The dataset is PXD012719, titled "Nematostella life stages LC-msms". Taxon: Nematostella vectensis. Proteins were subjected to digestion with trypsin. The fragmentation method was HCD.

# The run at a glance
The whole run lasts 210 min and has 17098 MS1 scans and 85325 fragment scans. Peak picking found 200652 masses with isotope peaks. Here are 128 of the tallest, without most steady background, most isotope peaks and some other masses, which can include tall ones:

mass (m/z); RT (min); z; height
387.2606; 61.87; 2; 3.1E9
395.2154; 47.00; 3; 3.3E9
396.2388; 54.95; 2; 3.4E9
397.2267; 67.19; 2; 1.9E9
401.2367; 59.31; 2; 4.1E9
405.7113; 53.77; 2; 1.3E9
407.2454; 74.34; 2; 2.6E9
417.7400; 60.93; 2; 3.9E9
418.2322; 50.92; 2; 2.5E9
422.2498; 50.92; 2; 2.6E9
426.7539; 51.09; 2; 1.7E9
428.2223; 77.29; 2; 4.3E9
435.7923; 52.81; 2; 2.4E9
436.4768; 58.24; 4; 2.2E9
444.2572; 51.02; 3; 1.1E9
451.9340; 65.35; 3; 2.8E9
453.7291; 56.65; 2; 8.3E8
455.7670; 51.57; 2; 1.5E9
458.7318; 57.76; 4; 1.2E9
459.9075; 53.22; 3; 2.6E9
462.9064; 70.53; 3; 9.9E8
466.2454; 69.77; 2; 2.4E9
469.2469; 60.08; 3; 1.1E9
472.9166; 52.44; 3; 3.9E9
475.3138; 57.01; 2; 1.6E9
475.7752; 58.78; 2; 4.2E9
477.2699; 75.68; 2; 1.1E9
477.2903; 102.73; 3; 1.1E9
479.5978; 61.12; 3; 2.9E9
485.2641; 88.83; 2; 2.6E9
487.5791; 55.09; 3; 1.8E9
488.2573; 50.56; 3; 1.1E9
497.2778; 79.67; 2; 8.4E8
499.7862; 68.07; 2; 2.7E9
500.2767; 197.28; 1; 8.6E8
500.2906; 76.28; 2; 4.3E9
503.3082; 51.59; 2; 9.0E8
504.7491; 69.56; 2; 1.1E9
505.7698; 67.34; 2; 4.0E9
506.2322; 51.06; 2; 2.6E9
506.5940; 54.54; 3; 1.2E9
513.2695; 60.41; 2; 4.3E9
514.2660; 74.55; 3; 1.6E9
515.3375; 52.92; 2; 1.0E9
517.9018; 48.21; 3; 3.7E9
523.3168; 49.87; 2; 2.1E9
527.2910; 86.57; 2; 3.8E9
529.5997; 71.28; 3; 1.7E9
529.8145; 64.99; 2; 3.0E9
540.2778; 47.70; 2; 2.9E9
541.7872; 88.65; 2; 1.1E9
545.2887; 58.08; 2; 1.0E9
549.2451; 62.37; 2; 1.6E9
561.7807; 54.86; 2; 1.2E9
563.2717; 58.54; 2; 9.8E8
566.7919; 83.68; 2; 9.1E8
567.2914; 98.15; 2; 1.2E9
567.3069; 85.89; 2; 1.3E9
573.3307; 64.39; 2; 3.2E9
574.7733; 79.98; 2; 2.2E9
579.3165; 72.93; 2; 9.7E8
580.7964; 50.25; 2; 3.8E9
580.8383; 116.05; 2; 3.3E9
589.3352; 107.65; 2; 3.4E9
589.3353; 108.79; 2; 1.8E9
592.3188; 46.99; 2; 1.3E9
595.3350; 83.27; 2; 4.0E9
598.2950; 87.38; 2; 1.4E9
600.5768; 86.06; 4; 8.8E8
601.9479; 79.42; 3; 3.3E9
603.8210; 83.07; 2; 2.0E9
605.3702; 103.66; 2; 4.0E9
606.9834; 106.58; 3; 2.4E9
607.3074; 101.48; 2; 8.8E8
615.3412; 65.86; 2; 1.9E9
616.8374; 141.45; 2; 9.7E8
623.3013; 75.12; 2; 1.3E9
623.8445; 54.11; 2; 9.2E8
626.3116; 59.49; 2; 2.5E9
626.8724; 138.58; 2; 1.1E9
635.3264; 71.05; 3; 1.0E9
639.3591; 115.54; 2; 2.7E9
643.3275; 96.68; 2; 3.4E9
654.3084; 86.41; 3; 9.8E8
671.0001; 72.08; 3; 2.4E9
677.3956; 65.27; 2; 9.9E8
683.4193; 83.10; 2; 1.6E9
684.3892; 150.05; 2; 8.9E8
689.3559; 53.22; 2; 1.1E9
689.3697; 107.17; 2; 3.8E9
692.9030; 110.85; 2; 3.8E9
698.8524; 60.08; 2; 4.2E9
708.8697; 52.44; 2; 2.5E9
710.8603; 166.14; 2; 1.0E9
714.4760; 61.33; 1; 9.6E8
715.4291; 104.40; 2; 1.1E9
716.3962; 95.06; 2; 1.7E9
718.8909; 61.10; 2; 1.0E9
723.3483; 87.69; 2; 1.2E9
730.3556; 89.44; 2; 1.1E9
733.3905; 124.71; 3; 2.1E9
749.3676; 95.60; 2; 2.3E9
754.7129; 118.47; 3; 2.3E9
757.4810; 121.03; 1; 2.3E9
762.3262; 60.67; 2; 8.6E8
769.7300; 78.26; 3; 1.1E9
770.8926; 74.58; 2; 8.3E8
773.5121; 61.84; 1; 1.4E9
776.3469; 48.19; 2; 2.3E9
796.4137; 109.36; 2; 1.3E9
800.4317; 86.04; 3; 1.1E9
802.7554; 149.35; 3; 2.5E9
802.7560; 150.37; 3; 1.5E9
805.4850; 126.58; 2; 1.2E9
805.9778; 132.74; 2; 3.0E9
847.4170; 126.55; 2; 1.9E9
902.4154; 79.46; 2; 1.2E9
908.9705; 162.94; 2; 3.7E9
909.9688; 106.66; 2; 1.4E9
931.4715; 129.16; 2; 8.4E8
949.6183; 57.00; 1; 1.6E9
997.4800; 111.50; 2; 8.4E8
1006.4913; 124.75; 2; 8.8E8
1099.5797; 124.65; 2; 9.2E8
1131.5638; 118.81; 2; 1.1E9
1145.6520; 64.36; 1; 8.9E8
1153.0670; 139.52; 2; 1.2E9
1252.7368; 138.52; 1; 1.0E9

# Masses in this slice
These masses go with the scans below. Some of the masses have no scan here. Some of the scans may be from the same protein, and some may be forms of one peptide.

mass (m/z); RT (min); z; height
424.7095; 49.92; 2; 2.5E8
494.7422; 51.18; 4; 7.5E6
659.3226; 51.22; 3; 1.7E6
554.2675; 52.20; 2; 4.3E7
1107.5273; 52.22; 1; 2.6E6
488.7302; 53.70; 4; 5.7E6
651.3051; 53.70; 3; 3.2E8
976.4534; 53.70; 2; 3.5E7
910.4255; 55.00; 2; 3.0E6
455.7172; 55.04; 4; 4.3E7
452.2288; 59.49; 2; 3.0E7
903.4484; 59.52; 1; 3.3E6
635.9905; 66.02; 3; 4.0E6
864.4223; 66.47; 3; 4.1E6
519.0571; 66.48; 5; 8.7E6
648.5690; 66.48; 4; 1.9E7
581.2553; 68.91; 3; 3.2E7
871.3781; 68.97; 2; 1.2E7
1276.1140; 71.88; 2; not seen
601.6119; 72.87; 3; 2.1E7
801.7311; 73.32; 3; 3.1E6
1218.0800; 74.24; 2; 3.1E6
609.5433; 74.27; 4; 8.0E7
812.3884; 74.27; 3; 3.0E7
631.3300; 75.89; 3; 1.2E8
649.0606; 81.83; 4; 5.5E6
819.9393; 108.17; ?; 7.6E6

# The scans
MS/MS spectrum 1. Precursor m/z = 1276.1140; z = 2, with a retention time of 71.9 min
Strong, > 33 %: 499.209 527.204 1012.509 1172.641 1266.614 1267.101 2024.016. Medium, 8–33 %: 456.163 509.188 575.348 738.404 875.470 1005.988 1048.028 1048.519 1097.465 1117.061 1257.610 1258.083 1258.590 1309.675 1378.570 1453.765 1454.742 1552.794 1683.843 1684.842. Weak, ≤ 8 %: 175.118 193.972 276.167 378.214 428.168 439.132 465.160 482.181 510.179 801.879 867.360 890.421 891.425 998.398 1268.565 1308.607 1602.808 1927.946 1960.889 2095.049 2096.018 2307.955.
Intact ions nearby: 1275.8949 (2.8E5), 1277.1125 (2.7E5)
Fragment assignments: {"y1": 175.118, "y2": 276.167, "y5": 575.348, "y6": 738.404, "y7": 875.470, "y10": 1172.641, "y13": 1453.765, "y14": 1552.794, "y15": 1683.843, "y18": 2024.016, "y18(2+)": 1012.509, "y19": 2095.049, "y19(2+)": 1048.028, "b4": 456.163, "b5": 527.204, "b8": 867.360, "b9": 998.398, "b10": 1097.465, "b13": 1378.570, "b5-H2O": 509.188, "a4": 428.168, "a5": 499.209, "prec-H2O(2+)": 1266.614, "prec-NH3(2+)": 1267.101, "y15 M+1": 1684.842}
Suggested sequence: C[+57.0215]GTHAPGWMVGSHPSLHYSLVTR selected as M+1
Match confidence: high, 99%

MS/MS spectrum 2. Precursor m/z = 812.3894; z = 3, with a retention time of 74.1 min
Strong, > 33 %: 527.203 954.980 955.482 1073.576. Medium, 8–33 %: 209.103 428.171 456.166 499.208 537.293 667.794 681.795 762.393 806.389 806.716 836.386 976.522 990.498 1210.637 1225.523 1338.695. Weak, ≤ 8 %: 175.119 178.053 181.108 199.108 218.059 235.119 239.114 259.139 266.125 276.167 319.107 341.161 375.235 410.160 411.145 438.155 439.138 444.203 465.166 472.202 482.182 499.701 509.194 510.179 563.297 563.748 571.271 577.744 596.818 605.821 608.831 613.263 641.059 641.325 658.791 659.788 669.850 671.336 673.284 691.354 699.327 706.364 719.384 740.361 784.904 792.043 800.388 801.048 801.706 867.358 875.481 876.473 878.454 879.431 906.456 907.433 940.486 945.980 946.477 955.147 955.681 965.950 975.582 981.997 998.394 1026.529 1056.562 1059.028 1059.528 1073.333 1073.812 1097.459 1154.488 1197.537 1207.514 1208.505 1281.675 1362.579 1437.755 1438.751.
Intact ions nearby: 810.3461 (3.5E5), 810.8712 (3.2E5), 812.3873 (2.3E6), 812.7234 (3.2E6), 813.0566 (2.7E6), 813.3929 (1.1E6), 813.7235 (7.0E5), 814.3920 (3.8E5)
Fragment assignments: {"y1": 175.119, "y2": 276.167, "y3": 375.235, "y5": 563.297, "y6": 691.354, "y7": 762.393, "y8": 875.481, "y9": 976.522, "y10": 1073.576, "y10(2+)": 537.293, "y11": 1210.637, "y11(2+)": 605.821, "y12": 1281.675, "y13": 1338.695, "y13(2+)": 669.850, "y14": 1437.755, "y14(2+)": 719.384, "y15(2+)": 784.904, "y17(2+)": 906.456, "y18(2+)": 954.980, "y19(2+)": 990.498, "y20(2+)": 1059.028, "b2": 218.059, "b3": 319.107, "b4": 456.166, "b5": 527.203, "b8": 867.358, "b9": 998.394, "b9(2+)": 499.701, "b10": 1097.459, "b11": 1154.488, "b11(2+)": 577.744, "b12": 1225.523, "b12(2+)": 613.263, "b13": 1362.579, "b13(2+)": 681.795, "y2-NH3": 259.139, "y11-H2O(2+)": 596.818, "y18-H2O(2+)": 945.980, "y18-NH3(2+)": 946.477, "b4-H2O": 438.155, "b5-H2O": 509.194, "b12-H2O": 1207.514, "a4": 428.171, "a5": 499.208, "prec-H2O(3+)": 806.389, "prec-NH3(3+)": 806.716, "internal-HA-CO": 181.108, "internal-PT": 199.108, "internal-HA": 209.103, "internal-HP": 235.119, "internal-TH": 239.114, "internal-GAH": 266.125, "internal-PGW": 341.161, "internal-PGWM": 472.202, "internal-PGWMV": 571.271, "y18(2+) M+1": 955.482, "y20(2+) M+1": 1059.528, "y14 M+1": 1438.751}
Suggested sequence: C[+57.0215]GTHAPGWMVGAHPTLAQGMVTR
Match confidence: high, 99%

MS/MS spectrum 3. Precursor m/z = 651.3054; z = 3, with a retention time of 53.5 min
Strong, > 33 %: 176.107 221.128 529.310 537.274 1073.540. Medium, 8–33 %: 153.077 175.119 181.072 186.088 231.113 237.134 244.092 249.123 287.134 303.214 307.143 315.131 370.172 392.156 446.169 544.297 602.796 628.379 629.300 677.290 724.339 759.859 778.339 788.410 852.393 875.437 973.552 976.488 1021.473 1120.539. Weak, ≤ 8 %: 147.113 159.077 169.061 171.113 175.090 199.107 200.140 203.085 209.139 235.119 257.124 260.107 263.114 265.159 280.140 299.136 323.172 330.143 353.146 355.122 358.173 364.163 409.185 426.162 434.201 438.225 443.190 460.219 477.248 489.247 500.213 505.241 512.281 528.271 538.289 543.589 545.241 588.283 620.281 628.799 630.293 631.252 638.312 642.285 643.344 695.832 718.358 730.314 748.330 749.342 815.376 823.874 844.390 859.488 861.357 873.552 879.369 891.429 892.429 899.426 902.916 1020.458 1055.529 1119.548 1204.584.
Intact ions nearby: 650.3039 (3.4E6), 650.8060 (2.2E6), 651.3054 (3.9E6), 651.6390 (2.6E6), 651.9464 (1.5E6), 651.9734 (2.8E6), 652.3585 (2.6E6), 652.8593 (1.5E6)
Fragment assignments: {"y1": 175.119, "y2": 303.214, "y4": 529.310, "y4(2+)": 265.159, "y5": 628.379, "y6": 788.410, "y7": 875.437, "y7(2+)": 438.225, "y8": 976.488, "y9": 1073.540, "y9(2+)": 537.274, "y10": 1204.584, "y10(2+)": 602.796, "y11(2+)": 638.312, "y12(2+)": 695.832, "y13(2+)": 724.339, "y14(2+)": 759.859, "y16(2+)": 852.393, "y17(2+)": 902.916, "b2": 249.123, "b4": 434.201, "b5": 505.241, "b7": 677.290, "b8": 748.330, "b9": 879.369, "y4-NH3": 512.281, "y9-H2O": 1055.529, "y9-H2O(2+)": 528.271, "y15-NH3(2+)": 815.376, "b2-H2O": 231.113, "b6-NH3": 545.241, "b8-H2O": 730.314, "b9-H2O": 861.357, "a2": 221.128, "a5": 477.248, "internal-TG": 159.077, "internal-PT-CO": 171.113, "internal-AM-CO": 175.090, "internal-GQ": 186.088, "internal-PT": 199.107, "internal-AM": 203.085, "internal-AGN[+0.9840]": 244.092, "internal-GQA": 257.124, "internal-C[+57.0215]V": 260.107, "internal-TGQ": 287.134, "internal-AGN[+0.9840]A": 315.131, "internal-TGQA": 358.173, "internal-PTSC[+57.0215]": 446.169}
Suggested sequence: FTGQAGN[+0.9840]AMPTSC[+57.0215]VPEKR
Match confidence: high, 99%

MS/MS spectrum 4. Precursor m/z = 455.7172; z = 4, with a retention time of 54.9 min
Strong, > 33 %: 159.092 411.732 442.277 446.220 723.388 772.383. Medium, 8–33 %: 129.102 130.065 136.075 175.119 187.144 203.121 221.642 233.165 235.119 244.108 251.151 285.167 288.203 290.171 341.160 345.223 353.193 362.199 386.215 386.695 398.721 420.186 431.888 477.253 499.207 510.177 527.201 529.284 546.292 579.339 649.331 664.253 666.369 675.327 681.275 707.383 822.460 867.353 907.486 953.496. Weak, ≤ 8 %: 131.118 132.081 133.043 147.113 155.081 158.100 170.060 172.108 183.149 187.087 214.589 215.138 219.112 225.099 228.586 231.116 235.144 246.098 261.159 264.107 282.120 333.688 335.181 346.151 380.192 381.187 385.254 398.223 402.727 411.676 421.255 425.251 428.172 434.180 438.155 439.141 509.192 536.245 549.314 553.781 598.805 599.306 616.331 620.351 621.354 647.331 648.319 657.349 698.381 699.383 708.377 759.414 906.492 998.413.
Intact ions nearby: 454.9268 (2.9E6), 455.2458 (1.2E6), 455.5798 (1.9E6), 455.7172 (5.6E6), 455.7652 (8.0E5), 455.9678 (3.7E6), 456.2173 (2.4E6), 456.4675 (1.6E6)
Fragment assignments: {"y1": 175.119, "y2": 288.203, "y3": 345.223, "y4": 442.277, "y4(2+)": 221.642, "y5": 579.339, "y5(2+)": 290.171, "y6": 666.369, "y6(2+)": 333.688, "y7": 723.388, "y7(2+)": 362.199, "y8": 822.460, "y8(2+)": 411.732, "y9": 953.496, "y9(2+)": 477.253, "y11(2+)": 598.805, "y12(2+)": 647.331, "y12(3+)": 431.888, "b4(2+)": 228.586, "b5": 527.201, "b5(2+)": 264.107, "b7": 681.275, "b8": 867.353, "b8(2+)": 434.180, "y4-NH3": 425.251, "y7-H2O(2+)": 353.193, "y8-H2O(2+)": 402.727, "b4-H2O": 438.155, "b5-H2O": 509.192, "a1": 133.043, "a5": 499.207, "internal-PG": 155.081, "internal-MV-CO": 203.121, "internal-SH": 225.099, "internal-MV": 231.116, "internal-HP": 235.119, "internal-GW": 244.108, "internal-GSH": 282.120, "internal-PGW": 341.160, "internal-VGSH": 381.187, "immonium W": 159.092}
Suggested sequence: C[+57.0215]GTHAPGWMVGSHPGLR
Match confidence: high, 99%

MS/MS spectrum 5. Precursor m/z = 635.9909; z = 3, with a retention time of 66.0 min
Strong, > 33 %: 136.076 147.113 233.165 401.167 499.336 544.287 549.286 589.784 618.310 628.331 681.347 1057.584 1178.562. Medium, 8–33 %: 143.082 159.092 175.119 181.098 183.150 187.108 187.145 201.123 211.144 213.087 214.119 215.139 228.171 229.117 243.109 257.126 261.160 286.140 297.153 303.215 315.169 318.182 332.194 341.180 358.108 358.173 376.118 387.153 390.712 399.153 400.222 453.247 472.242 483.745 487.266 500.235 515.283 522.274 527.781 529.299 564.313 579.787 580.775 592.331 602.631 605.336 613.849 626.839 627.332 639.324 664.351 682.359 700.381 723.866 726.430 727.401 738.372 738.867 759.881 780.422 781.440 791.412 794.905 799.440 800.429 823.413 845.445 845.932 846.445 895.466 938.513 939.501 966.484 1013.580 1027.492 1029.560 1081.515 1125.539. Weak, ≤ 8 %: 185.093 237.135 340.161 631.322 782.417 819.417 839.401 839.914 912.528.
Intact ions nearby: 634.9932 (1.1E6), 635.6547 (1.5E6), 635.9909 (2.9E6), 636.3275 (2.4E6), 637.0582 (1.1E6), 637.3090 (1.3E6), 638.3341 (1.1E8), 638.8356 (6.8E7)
Fragment assignments: {"y1": 175.119, "y2": 303.215, "y4": 499.336, "y9": 1057.584, "y9(2+)": 529.299, "y13(2+)": 723.866, "y15(2+)": 794.905, "y16(2+)": 823.413, "b2": 261.160, "b3": 318.182, "b7": 631.322, "y16-CH4SO(2+)": 791.412, "a2": 233.165}
Suggested sequence: FLGAAGNAM[+15.9949]PTSC[+57.0215]IPVKR
Match confidence: fairly high, 90%

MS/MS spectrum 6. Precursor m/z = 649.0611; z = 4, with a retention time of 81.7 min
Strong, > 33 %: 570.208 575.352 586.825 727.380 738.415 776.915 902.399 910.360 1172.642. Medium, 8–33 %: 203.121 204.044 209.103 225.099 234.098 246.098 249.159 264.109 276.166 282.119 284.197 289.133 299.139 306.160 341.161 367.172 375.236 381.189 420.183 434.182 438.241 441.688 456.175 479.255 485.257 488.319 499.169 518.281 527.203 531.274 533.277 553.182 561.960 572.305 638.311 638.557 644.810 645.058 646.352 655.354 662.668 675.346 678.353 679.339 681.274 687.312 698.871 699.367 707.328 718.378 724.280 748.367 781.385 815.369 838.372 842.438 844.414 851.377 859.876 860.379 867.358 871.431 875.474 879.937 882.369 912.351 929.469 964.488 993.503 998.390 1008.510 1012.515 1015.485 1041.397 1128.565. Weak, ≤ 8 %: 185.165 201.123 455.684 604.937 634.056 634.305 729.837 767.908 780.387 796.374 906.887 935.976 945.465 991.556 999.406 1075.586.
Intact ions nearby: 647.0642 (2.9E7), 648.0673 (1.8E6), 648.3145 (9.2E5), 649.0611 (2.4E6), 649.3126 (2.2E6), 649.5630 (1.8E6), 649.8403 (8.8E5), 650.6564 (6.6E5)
Fragment assignments: {"y2": 276.166, "y3": 375.236, "y4": 488.319, "y5": 575.352, "y6": 738.415, "y7": 875.474, "y7(2+)": 438.241, "y9": 1075.586, "y10": 1172.642, "y10(2+)": 586.825, "y11(2+)": 655.354, "y12(2+)": 698.871, "y13(2+)": 727.380, "y13(3+)": 485.257, "y14(2+)": 776.915, "y14(3+)": 518.281, "y15(2+)": 842.438, "y15(3+)": 561.960, "y18(2+)": 1012.515, "y18(3+)": 675.346, "b1": 204.044, "b4": 499.169, "b5": 570.208, "b7": 724.280, "b8": 910.360, "b8(2+)": 455.684, "b9": 1041.397, "b16(2+)": 859.876, "y11-H2O(2+)": 646.352, "y13-H2O(2+)": 718.378, "y14-H2O(2+)": 767.908, "a8": 882.369, "prec-NH3(4+)": 644.810, "internal-SL": 201.123, "internal-HA": 209.103, "internal-SH": 225.099, "internal-GSH-H2O": 264.109, "internal-GSH": 282.119, "internal-PGW": 341.161, "internal-GTHA": 367.172, "internal-VGSH": 381.189, "prec-NH3(4+) M+1": 645.058, "y12(2+) M+1": 699.367, "b16(2+) M+1": 860.379}
Suggested sequence: [+43.0058]-C[+57.0215]GTHAPGWMVGSHPSLHYSLVTR
Match confidence: medium, 65%

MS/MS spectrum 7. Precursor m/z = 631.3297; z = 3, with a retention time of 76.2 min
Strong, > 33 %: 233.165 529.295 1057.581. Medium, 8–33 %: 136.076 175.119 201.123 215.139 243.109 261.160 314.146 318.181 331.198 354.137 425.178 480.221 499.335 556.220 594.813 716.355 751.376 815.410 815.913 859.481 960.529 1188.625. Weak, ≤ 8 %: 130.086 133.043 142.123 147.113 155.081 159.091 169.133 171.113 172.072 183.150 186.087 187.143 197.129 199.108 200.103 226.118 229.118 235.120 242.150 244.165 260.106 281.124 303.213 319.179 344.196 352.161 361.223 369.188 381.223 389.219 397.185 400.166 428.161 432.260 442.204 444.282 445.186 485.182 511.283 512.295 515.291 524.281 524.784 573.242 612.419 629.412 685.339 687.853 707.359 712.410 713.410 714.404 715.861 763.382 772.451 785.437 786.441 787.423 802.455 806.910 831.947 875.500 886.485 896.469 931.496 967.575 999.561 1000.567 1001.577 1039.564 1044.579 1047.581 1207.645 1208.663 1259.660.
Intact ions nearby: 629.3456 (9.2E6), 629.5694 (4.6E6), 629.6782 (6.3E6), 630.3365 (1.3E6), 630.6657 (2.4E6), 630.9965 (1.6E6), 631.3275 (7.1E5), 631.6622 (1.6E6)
Fragment assignments: {"y1": 175.119, "y2": 303.213, "y4": 499.335, "y5": 612.419, "y6": 772.451, "y7": 859.481, "y8": 960.529, "y9": 1057.581, "y9(2+)": 529.295, "y10": 1188.625, "y10(2+)": 594.813, "y11": 1259.660, "y13(2+)": 715.861, "y16(2+)": 815.410, "b2": 261.160, "b3": 318.181, "b4": 389.219, "y9-H2O": 1039.564, "y13-NH3(2+)": 707.359, "a2": 233.165, "a4": 361.223, "internal-PV-CO": 169.133, "internal-LG": 171.113, "internal-GN": 172.072, "internal-NA": 186.087, "internal-PV": 197.129, "internal-PT": 199.108, "internal-GAA": 200.103, "internal-LGA": 242.150, "internal-AGN": 243.109, "internal-AAGN": 314.146, "immonium C(cam)": 133.043, "y16(2+) M+1": 815.913}
Suggested sequence: FLGAAGNAMPTSC[+57.0215]IPVKR selected as M+2
Match confidence: high, 99%

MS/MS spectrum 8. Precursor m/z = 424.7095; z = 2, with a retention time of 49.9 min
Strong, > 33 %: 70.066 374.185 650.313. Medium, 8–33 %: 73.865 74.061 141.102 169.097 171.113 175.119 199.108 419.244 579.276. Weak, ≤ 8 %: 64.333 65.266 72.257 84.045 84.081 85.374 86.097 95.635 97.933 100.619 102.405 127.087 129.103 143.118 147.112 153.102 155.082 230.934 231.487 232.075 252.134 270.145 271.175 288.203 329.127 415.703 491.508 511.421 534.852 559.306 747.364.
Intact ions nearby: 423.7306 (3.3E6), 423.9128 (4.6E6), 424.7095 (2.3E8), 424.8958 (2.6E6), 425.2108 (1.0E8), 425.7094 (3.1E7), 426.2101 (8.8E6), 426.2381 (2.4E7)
Fragment assignments: {"y1": 175.119, "y2": 288.203, "y3": 419.244, "y4": 579.276, "y5": 650.313, "y6": 747.364, "y6(2+)": 374.185, "b2": 199.108, "b3": 270.145, "y2-NH3": 271.175, "b3-H2O": 252.134, "a1": 74.061, "a2": 171.113, "prec-H2O(2+)": 415.703, "internal-PA-CO": 141.102, "internal-PA": 169.097, "internal-AC[+57.0215]": 232.075, "internal-PAC[+57.0215]": 329.127, "immonium P": 70.066, "immonium L/I": 86.097}
Suggested sequence: TPAC[+57.0215]MLR
Match confidence: high, 99%

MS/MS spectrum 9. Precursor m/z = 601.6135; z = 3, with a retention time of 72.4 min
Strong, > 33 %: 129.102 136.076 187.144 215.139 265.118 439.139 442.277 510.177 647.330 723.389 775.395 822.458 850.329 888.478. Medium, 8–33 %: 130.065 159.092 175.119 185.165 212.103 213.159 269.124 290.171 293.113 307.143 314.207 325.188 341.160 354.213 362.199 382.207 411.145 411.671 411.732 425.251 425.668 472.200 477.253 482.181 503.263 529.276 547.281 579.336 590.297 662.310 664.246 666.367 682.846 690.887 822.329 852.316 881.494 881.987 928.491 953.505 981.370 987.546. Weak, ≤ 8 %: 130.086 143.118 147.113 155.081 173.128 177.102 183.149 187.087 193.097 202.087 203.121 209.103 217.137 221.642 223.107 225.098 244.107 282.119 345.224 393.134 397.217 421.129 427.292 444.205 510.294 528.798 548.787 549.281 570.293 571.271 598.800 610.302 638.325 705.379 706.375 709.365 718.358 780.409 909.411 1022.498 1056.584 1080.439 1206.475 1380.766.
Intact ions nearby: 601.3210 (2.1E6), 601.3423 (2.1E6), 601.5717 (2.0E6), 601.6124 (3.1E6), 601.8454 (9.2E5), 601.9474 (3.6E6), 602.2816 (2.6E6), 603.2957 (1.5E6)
Compared with scan 4, this peptide measures about 17.02 Da lighter. Shared peaks include that scan's y7, y7(2+), y8, y8(2+), y9, y9(2+), y11(2+) and y12(2+). Shifted by that mass, divided by the ion's charge: scan 4's b5 to 510.177, b7 to 664.246, b8 to 850.329, b8(2+) to 425.668.
Fragment assignments: {"y1": 175.119, "y3": 345.224, "y4": 442.277, "y4(2+)": 221.642, "y5": 579.336, "y5(2+)": 290.171, "y6": 666.367, "y7": 723.389, "y7(2+)": 362.199, "y8": 822.458, "y8(2+)": 411.732, "y9": 953.505, "y9(2+)": 477.253, "y10(2+)": 570.293, "y11(2+)": 598.800, "y12(2+)": 647.330, "y13(2+)": 682.846, "b4": 439.139, "b5": 510.177, "b7": 664.246, "b8": 850.329, "b8(2+)": 425.668, "b9": 981.370, "b10": 1080.439, "y4-NH3": 425.251, "y7-H2O": 705.379, "y12-H2O(2+)": 638.325, "b4-H2O": 421.129, "b9-H2O(2+)": 482.181, "b12-H2O": 1206.475, "a4": 411.145, "a8": 822.329, "internal-PG": 155.081, "internal-HA": 209.103, "internal-SH": 225.098, "internal-GW": 244.107, "internal-GSH": 282.119, "internal-PGW": 341.160, "internal-PGWM": 472.200, "internal-PGWMV": 571.271, "immonium W": 159.092}
Suggested sequence: C[+39.9949]GTHAPGWMVGSHPGLR
Match confidence: medium, 70%

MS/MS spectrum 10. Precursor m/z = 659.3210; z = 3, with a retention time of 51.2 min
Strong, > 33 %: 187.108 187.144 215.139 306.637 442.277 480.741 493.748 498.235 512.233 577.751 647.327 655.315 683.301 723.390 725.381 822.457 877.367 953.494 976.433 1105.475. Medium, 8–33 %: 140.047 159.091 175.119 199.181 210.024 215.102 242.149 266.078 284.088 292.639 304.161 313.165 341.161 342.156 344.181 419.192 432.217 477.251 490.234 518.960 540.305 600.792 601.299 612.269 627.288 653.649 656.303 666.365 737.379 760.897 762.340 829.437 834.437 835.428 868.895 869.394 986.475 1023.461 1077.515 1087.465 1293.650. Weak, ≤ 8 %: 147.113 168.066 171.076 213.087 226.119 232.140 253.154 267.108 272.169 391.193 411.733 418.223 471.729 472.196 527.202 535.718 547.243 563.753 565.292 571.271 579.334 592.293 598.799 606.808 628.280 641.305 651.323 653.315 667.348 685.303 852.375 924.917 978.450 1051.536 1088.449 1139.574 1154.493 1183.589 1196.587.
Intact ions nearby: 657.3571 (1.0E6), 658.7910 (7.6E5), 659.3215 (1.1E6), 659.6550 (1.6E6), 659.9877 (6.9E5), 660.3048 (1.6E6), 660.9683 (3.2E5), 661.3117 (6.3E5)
Relative to scan 4, the neutral mass is about 156.10 Da heavier. Shared peaks include that scan's y6, y7, y8, y8(2+), y9, y9(2+), y11(2+) and y12(2+). Shifted by that mass, divided by the ion's charge: scan 4's b4(2+) to 306.637 (b5(2+) here), b5 to 683.301 (b6 here), b5(2+) to 342.156 (b6(2+) here), b8 to 1023.461 (b9 here), b8(2+) to 512.233 (b9(2+) here).
Fragment assignments: {"y1": 175.119, "y4": 442.277, "y5": 579.334, "y6": 666.365, "y7": 723.390, "y8": 822.457, "y8(2+)": 411.733, "y9": 953.494, "y9(2+)": 477.251, "y10": 1139.574, "y11": 1196.587, "y11(2+)": 598.799, "y12": 1293.650, "y12(2+)": 647.327, "b5": 612.269, "b5(2+)": 306.637, "b6": 683.301, "b6(2+)": 342.156, "b8(2+)": 419.192, "b9": 1023.461, "b9(2+)": 512.233, "b10": 1154.493, "b10(2+)": 577.751, "b11(2+)": 627.288, "b7-H2O": 762.340, "prec-H2O(3+)": 653.315, "prec-NH3(3+)": 653.649, "internal-APG": 226.119, "internal-PGW": 341.161, "internal-PGWMV": 571.271, "immonium W": 159.091}
Suggested sequence: RC[+57.0215]GTHAPGWMVGSHPGLR
Match confidence: high, 99%
Likely co-fragmented peptide: TIEVDNTDAEGR, 2+, precursor 660.31. Ions: b2 215.139, y2 232.140, b3 344.181, y4 432.217, y5 547.243, y8 877.367, y9 976.433, y10 1105.475

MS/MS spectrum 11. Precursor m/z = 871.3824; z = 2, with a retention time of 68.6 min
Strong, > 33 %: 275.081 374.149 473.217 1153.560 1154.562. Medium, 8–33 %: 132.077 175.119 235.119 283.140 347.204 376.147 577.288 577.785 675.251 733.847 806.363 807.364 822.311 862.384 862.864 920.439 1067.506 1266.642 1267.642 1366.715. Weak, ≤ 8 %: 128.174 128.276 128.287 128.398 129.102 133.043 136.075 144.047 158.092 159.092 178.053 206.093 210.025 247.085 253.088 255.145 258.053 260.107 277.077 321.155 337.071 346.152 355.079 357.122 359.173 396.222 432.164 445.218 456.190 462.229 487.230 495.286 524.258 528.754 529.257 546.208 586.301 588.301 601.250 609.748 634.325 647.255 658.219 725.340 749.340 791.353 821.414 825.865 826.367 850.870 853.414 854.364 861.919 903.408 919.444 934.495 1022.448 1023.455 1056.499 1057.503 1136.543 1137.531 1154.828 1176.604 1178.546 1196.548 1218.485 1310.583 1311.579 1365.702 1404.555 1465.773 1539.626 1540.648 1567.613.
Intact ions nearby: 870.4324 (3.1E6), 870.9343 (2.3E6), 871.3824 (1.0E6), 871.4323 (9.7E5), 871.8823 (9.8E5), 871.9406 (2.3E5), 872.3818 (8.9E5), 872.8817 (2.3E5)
Fragment assignments: {"y1": 175.119, "y3": 524.258, "y7": 920.439, "y8": 1067.506, "y9": 1196.548, "y10": 1310.583, "y11(2+)": 733.847, "y12(2+)": 791.353, "b3": 432.164, "b4": 546.208, "b5": 675.251, "b6": 822.311, "b10": 1218.485, "b10(2+)": 609.748, "b11": 1404.555, "b12": 1567.613, "y1-NH3": 158.092, "y2-NH3": 321.155, "y5-NH3": 749.340, "y6-NH3": 806.363, "y7-NH3": 903.408, "y9-H2O": 1178.546, "y11-NH3(2+)": 725.340, "b2-H2O": 258.053, "b5-NH3": 658.219, "b10-NH3(2+)": 601.250, "a1": 133.043, "a5": 647.255, "a12": 1539.626, "prec-H2O(2+)": 862.384, "prec-NH3(2+)": 862.864, "immonium Y": 136.075, "immonium W": 159.092, "y10 M+1": 1311.579}
Suggested sequence: C[+57.0215]DRNEFPGNQWYR
Match confidence: high, 99%

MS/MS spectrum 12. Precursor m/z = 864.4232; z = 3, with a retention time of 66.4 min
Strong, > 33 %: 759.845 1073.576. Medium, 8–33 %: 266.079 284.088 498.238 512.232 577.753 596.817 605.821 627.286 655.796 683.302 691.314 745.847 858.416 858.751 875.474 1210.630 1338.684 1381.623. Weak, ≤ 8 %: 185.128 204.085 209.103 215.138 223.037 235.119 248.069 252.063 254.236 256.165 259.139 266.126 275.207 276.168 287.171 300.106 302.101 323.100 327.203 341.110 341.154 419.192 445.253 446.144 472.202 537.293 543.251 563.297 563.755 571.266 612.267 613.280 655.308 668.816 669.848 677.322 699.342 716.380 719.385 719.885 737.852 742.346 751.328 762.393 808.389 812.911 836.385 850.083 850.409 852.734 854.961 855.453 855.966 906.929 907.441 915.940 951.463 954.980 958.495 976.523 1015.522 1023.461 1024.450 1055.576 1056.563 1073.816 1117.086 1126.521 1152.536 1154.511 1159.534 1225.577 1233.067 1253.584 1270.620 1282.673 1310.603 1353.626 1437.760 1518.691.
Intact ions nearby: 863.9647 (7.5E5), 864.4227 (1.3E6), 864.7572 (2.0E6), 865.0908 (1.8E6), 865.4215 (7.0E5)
Relative to scan 2, the neutral mass is about 156.10 Da heavier. Shared peaks include scan 2's y10(2+), y11, y11(2+), y13, y13(2+), y14, y14(2+) and y18(2+). Shifted by that mass, divided by the ion's charge: that scan's b4 to 612.267 (b5 here), b5 to 683.302 (b6 here), b8 to 1023.461 (b9 here), b9(2+) to 577.753 (b10(2+) here), b11(2+) to 655.796 (b12(2+) here).
Fragment assignments: {"y2": 276.168, "y5": 563.297, "y7": 762.393, "y8": 875.474, "y9": 976.523, "y10": 1073.576, "y10(2+)": 537.293, "y11": 1210.630, "y11(2+)": 605.821, "y13": 1338.684, "y13(2+)": 669.848, "y14": 1437.760, "y14(2+)": 719.385, "y18(2+)": 954.980, "b5": 612.267, "b6": 683.302, "b8(2+)": 419.192, "b9": 1023.461, "b9(2+)": 512.232, "b10(2+)": 577.753, "b11(2+)": 627.286, "b12(2+)": 655.796, "b13": 1381.623, "b13(2+)": 691.314, "b14": 1518.691, "b14(2+)": 759.845, "y2-NH3": 259.139, "y11-H2O(2+)": 596.817, "b14-NH3(2+)": 751.328, "b17-NH3(2+)": 906.929, "a6": 655.308, "a13": 1353.626, "prec-H2O(3+)": 858.416, "prec-NH3(3+)": 858.751, "internal-LA": 185.128, "internal-HA": 209.103, "internal-TL": 215.138, "internal-HP": 235.119, "internal-GAH": 266.126, "internal-PGWM": 472.202, "internal-PGWMV": 571.266}
Suggested sequence: RC[+57.0215]GTHAPGWMVGAHPTLAQGMVTR
Match confidence: high, 99%

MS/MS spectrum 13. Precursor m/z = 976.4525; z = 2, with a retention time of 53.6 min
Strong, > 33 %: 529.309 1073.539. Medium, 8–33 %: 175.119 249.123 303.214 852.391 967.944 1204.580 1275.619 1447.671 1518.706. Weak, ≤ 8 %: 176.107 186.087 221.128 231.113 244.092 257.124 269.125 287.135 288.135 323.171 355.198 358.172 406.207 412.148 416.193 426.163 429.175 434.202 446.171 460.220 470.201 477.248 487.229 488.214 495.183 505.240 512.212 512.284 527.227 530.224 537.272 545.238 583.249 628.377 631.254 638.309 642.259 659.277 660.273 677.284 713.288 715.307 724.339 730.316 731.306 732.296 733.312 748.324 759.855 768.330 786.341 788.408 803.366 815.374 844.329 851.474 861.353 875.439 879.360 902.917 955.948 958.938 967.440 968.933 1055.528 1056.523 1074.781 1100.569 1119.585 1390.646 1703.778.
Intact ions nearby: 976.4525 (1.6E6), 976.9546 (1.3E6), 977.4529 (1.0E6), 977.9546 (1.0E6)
The same neutral mass as scan 3, in a different charge state and at about the same time. Shared peaks include scan 3's y9, y9(2+), y10, y11(2+), y13(2+), y14(2+), y16(2+) and y17(2+).
Fragment assignments: {"y1": 175.119, "y2": 303.214, "y4": 529.309, "y5": 628.377, "y6": 788.408, "y7": 875.439, "y9": 1073.539, "y9(2+)": 537.272, "y10": 1204.580, "y11": 1275.619, "y11(2+)": 638.309, "y12": 1390.646, "y13": 1447.671, "y13(2+)": 724.339, "y14": 1518.706, "y14(2+)": 759.855, "y16": 1703.778, "y16(2+)": 852.391, "y17(2+)": 902.917, "b2": 249.123, "b4": 434.202, "b5": 505.240, "b7": 677.284, "b8": 748.324, "b9": 879.360, "y4-NH3": 512.284, "y9-H2O": 1055.528, "y9-NH3": 1056.523, "y15-NH3(2+)": 815.374, "b2-H2O": 231.113, "b3-H2O": 288.135, "b4-H2O": 416.193, "b5-H2O": 487.229, "b5-NH3": 488.214, "b6-NH3": 545.238, "b7-H2O": 659.277, "b8-H2O": 730.316, "b8-NH3": 731.306, "b9-H2O": 861.353, "a2": 221.128, "a4": 406.207, "a5": 477.248, "prec-H2O(2+)": 967.440, "prec-NH3(2+)": 967.944, "internal-GQ": 186.087, "internal-AGN[+0.9840]": 244.092, "internal-GQA": 257.124, "internal-TGQ-H2O": 269.125, "internal-TGQ": 287.135, "internal-PEK": 355.198, "internal-TGQA": 358.172, "internal-PTSC[+57.0215]": 446.171}
Suggested sequence: FTGQAGN[+0.9840]AMPTSC[+57.0215]VPEKR
Match confidence: high, 99%

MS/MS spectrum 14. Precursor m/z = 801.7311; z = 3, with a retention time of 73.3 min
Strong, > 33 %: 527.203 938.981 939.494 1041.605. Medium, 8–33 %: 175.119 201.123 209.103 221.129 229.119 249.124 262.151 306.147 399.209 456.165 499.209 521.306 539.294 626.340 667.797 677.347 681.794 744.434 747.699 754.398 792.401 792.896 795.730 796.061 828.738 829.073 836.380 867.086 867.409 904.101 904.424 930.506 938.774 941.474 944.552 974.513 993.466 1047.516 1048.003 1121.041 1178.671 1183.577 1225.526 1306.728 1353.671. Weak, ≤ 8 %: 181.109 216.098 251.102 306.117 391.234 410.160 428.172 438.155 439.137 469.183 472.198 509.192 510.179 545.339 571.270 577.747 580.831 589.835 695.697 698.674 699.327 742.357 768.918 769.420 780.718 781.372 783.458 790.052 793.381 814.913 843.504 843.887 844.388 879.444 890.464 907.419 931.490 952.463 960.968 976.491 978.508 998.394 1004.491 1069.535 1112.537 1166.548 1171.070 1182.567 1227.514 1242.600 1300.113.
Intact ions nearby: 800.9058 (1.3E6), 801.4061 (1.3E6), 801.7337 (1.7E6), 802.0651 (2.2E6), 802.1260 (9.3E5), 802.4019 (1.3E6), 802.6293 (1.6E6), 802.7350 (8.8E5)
Fragment assignments: {"y1": 175.119, "y5": 545.339, "y7": 744.434, "y8": 843.504, "y9": 944.552, "y10": 1041.605, "y10(2+)": 521.306, "y11": 1178.671, "y11(2+)": 589.835, "y13": 1306.728, "y15(2+)": 768.918, "y17(2+)": 890.464, "y19(2+)": 974.513, "y20(3+)": 695.697, "b4": 456.165, "b5": 527.203, "b9": 998.394, "b11(2+)": 577.747, "b12": 1225.526, "b13(2+)": 681.794, "y11-H2O(2+)": 580.831, "b4-H2O": 438.155, "b5-H2O": 509.192, "a4": 428.172, "a5": 499.209, "prec-H2O(3+)": 795.730, "prec-NH3(3+)": 796.061, "internal-PGWM": 472.198, "internal-PGWMV": 571.270, "y15(2+) M+1": 769.420}
Suggested sequence: C[+57.0215]GTHAPGWMVGAHPTVAQGLVTR
Match confidence: fairly high, 95%

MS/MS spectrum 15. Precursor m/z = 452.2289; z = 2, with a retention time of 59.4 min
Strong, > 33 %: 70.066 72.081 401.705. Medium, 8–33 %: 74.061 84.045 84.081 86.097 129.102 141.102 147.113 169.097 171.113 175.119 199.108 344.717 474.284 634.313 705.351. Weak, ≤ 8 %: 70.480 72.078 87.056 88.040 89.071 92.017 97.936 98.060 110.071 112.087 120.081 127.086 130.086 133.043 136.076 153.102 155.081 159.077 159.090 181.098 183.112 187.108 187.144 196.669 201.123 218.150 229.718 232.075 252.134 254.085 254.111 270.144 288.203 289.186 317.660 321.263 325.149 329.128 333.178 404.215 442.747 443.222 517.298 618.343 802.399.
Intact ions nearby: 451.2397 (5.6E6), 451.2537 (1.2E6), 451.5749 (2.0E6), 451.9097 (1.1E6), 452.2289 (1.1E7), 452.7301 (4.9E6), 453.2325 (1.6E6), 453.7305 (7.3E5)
Fragment assignments: {"y1": 175.119, "y2": 288.203, "y3": 474.284, "y4": 634.313, "y4(2+)": 317.660, "y5": 705.351, "y6": 802.399, "y6(2+)": 401.705, "b2": 199.108, "b3": 270.144, "b2-H2O": 181.098, "b3-H2O": 252.134, "a1": 74.061, "a2": 171.113, "prec-H2O(2+)": 443.222, "internal-PA-CO": 141.102, "internal-PA": 169.097, "internal-AC[+57.0215]": 232.075, "internal-PAC[+57.0215]": 329.128, "immonium P": 70.066, "immonium L/I": 86.097, "immonium R-NH3": 112.087, "immonium C(cam)": 133.043, "immonium W": 159.090}
Suggested sequence: TPAC[+57.0215]WLR
Match confidence: high, 99%

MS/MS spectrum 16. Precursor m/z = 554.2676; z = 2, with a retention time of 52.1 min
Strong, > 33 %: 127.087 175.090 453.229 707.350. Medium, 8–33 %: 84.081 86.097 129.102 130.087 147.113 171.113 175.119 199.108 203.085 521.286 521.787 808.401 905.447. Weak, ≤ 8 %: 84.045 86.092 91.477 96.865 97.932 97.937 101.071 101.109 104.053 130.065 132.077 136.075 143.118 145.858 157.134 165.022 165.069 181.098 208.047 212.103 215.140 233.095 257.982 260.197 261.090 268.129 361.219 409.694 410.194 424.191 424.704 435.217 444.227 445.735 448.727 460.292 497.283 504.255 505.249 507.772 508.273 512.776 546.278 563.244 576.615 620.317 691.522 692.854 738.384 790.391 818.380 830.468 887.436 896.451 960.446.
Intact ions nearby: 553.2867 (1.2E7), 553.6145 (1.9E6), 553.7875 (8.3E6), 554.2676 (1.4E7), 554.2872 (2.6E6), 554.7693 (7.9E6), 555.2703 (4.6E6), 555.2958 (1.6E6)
Fragment assignments: {"y1": 175.119, "y3": 361.219, "y4": 460.292, "y5": 620.317, "y6": 707.350, "y7": 808.401, "y8": 905.447, "y8(2+)": 453.229, "b2": 203.085, "y7-H2O": 790.391, "y8-H2O": 887.436, "y8-H2O(2+)": 444.227, "a2": 175.090, "internal-PT-CO": 171.113, "internal-PT-H2O": 181.098, "internal-PT": 199.108, "immonium M": 104.053}
Suggested sequence: AMPTSC[+57.0215]VSVR
Match confidence: high, 99%

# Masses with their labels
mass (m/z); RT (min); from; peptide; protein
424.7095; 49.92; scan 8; TPAC[+57.0215]MLR; a variant or close relative of UMOD/GP2/OIT3-like D8C domain-containing protein (A7RPI2)
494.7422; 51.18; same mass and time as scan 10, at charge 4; RC[+57.0215]GTHAPGWMVGSHPGLR; a variant or close relative of UMOD/GP2/OIT3-like D8C domain-containing protein (A7RPI2)
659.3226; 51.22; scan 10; RC[+57.0215]GTHAPGWMVGSHPGLR; a variant or close relative of UMOD/GP2/OIT3-like D8C domain-containing protein (A7RPI2)
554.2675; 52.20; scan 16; AMPTSC[+57.0215]VSVR; a variant or close relative of UMOD/GP2/OIT3-like D8C domain-containing protein (A7RPI2)
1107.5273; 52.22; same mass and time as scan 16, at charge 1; AMPTSC[+57.0215]VSVR; a variant or close relative of UMOD/GP2/OIT3-like D8C domain-containing protein (A7RPI2)
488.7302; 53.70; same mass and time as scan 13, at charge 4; FTGQAGN[+0.9840]AMPTSC[+57.0215]VPEKR; a variant or close relative of UMOD/GP2/OIT3-like D8C domain-containing protein (A7RPI2)
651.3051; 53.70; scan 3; FTGQAGN[+0.9840]AMPTSC[+57.0215]VPEKR; a variant or close relative of UMOD/GP2/OIT3-like D8C domain-containing protein (A7RPI2)
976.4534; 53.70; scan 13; FTGQAGN[+0.9840]AMPTSC[+57.0215]VPEKR; a variant or close relative of UMOD/GP2/OIT3-like D8C domain-containing protein (A7RPI2)
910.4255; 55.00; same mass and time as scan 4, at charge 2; C[+57.0215]GTHAPGWMVGSHPGLR; a variant or close relative of UMOD/GP2/OIT3-like D8C domain-containing protein (A7RPI2)
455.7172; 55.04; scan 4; C[+57.0215]GTHAPGWMVGSHPGLR; a variant or close relative of UMOD/GP2/OIT3-like D8C domain-containing protein (A7RPI2)
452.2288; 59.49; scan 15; TPAC[+57.0215]WLR; a variant or close relative of UMOD/GP2/OIT3-like D8C domain-containing protein (A7RPI2)
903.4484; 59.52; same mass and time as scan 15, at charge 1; TPAC[+57.0215]WLR; a variant or close relative of UMOD/GP2/OIT3-like D8C domain-containing protein (A7RPI2)
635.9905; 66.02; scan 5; FLGAAGNAM[+15.9949]PTSC[+57.0215]IPVKR; a variant or close relative of UMOD/GP2/OIT3-like D8C domain-containing protein (A7RPI2)
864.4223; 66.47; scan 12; RC[+57.0215]GTHAPGWMVGAHPTLAQGMVTR; a variant or close relative of UMOD/GP2/OIT3-like D8C domain-containing protein (A7RPI2)
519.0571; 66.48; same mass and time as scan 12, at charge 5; RC[+57.0215]GTHAPGWMVGAHPTLAQGMVTR; a variant or close relative of UMOD/GP2/OIT3-like D8C domain-containing protein (A7RPI2)
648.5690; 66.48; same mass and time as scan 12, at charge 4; RC[+57.0215]GTHAPGWMVGAHPTLAQGMVTR; a variant or close relative of UMOD/GP2/OIT3-like D8C domain-containing protein (A7RPI2)
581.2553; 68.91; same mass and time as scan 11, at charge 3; C[+57.0215]DRNEFPGNQWYR; a variant or close relative of UMOD/GP2/OIT3-like D8C domain-containing protein (A7RPI2)
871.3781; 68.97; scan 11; C[+57.0215]DRNEFPGNQWYR; a variant or close relative of UMOD/GP2/OIT3-like D8C domain-containing protein (A7RPI2)
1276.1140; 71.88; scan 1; C[+57.0215]GTHAPGWMVGSHPSLHYSLVTR selected as M+1; a variant or close relative of UMOD/GP2/OIT3-like D8C domain-containing protein (A7RPI2)
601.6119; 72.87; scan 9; C[+39.9949]GTHAPGWMVGSHPGLR (uncertain); a variant or close relative of UMOD/GP2/OIT3-like D8C domain-containing protein (A7RPI2), if the peptide is right
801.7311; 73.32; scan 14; C[+57.0215]GTHAPGWMVGAHPTVAQGLVTR; a variant or close relative of UMOD/GP2/OIT3-like D8C domain-containing protein (A7RPI2)
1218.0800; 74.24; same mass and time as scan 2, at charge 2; C[+57.0215]GTHAPGWMVGAHPTLAQGMVTR; a variant or close relative of UMOD/GP2/OIT3-like D8C domain-containing protein (A7RPI2)
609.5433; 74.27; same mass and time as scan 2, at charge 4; C[+57.0215]GTHAPGWMVGAHPTLAQGMVTR; a variant or close relative of UMOD/GP2/OIT3-like D8C domain-containing protein (A7RPI2)
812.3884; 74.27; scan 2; C[+57.0215]GTHAPGWMVGAHPTLAQGMVTR; a variant or close relative of UMOD/GP2/OIT3-like D8C domain-containing protein (A7RPI2)
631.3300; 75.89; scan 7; FLGAAGNAMPTSC[+57.0215]IPVKR selected as M+2; a variant or close relative of UMOD/GP2/OIT3-like D8C domain-containing protein (A7RPI2)
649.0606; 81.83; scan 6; [+43.0058]-C[+57.0215]GTHAPGWMVGSHPSLHYSLVTR (uncertain); a variant or close relative of UMOD/GP2/OIT3-like D8C domain-containing protein (A7RPI2), if the peptide is right
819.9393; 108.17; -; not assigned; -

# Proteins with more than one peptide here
- Scans 1, 2, 3, 4, 5, 7, 8, 10, 11, 12, 13, 14, 15 and 16: 12 peptides of UMOD/GP2/OIT3-like D8C domain-containing protein (NEMVEDRAFT_v1g200164, A7RPI2) or of its close relatives. Scans 6 and 9 may belong here too.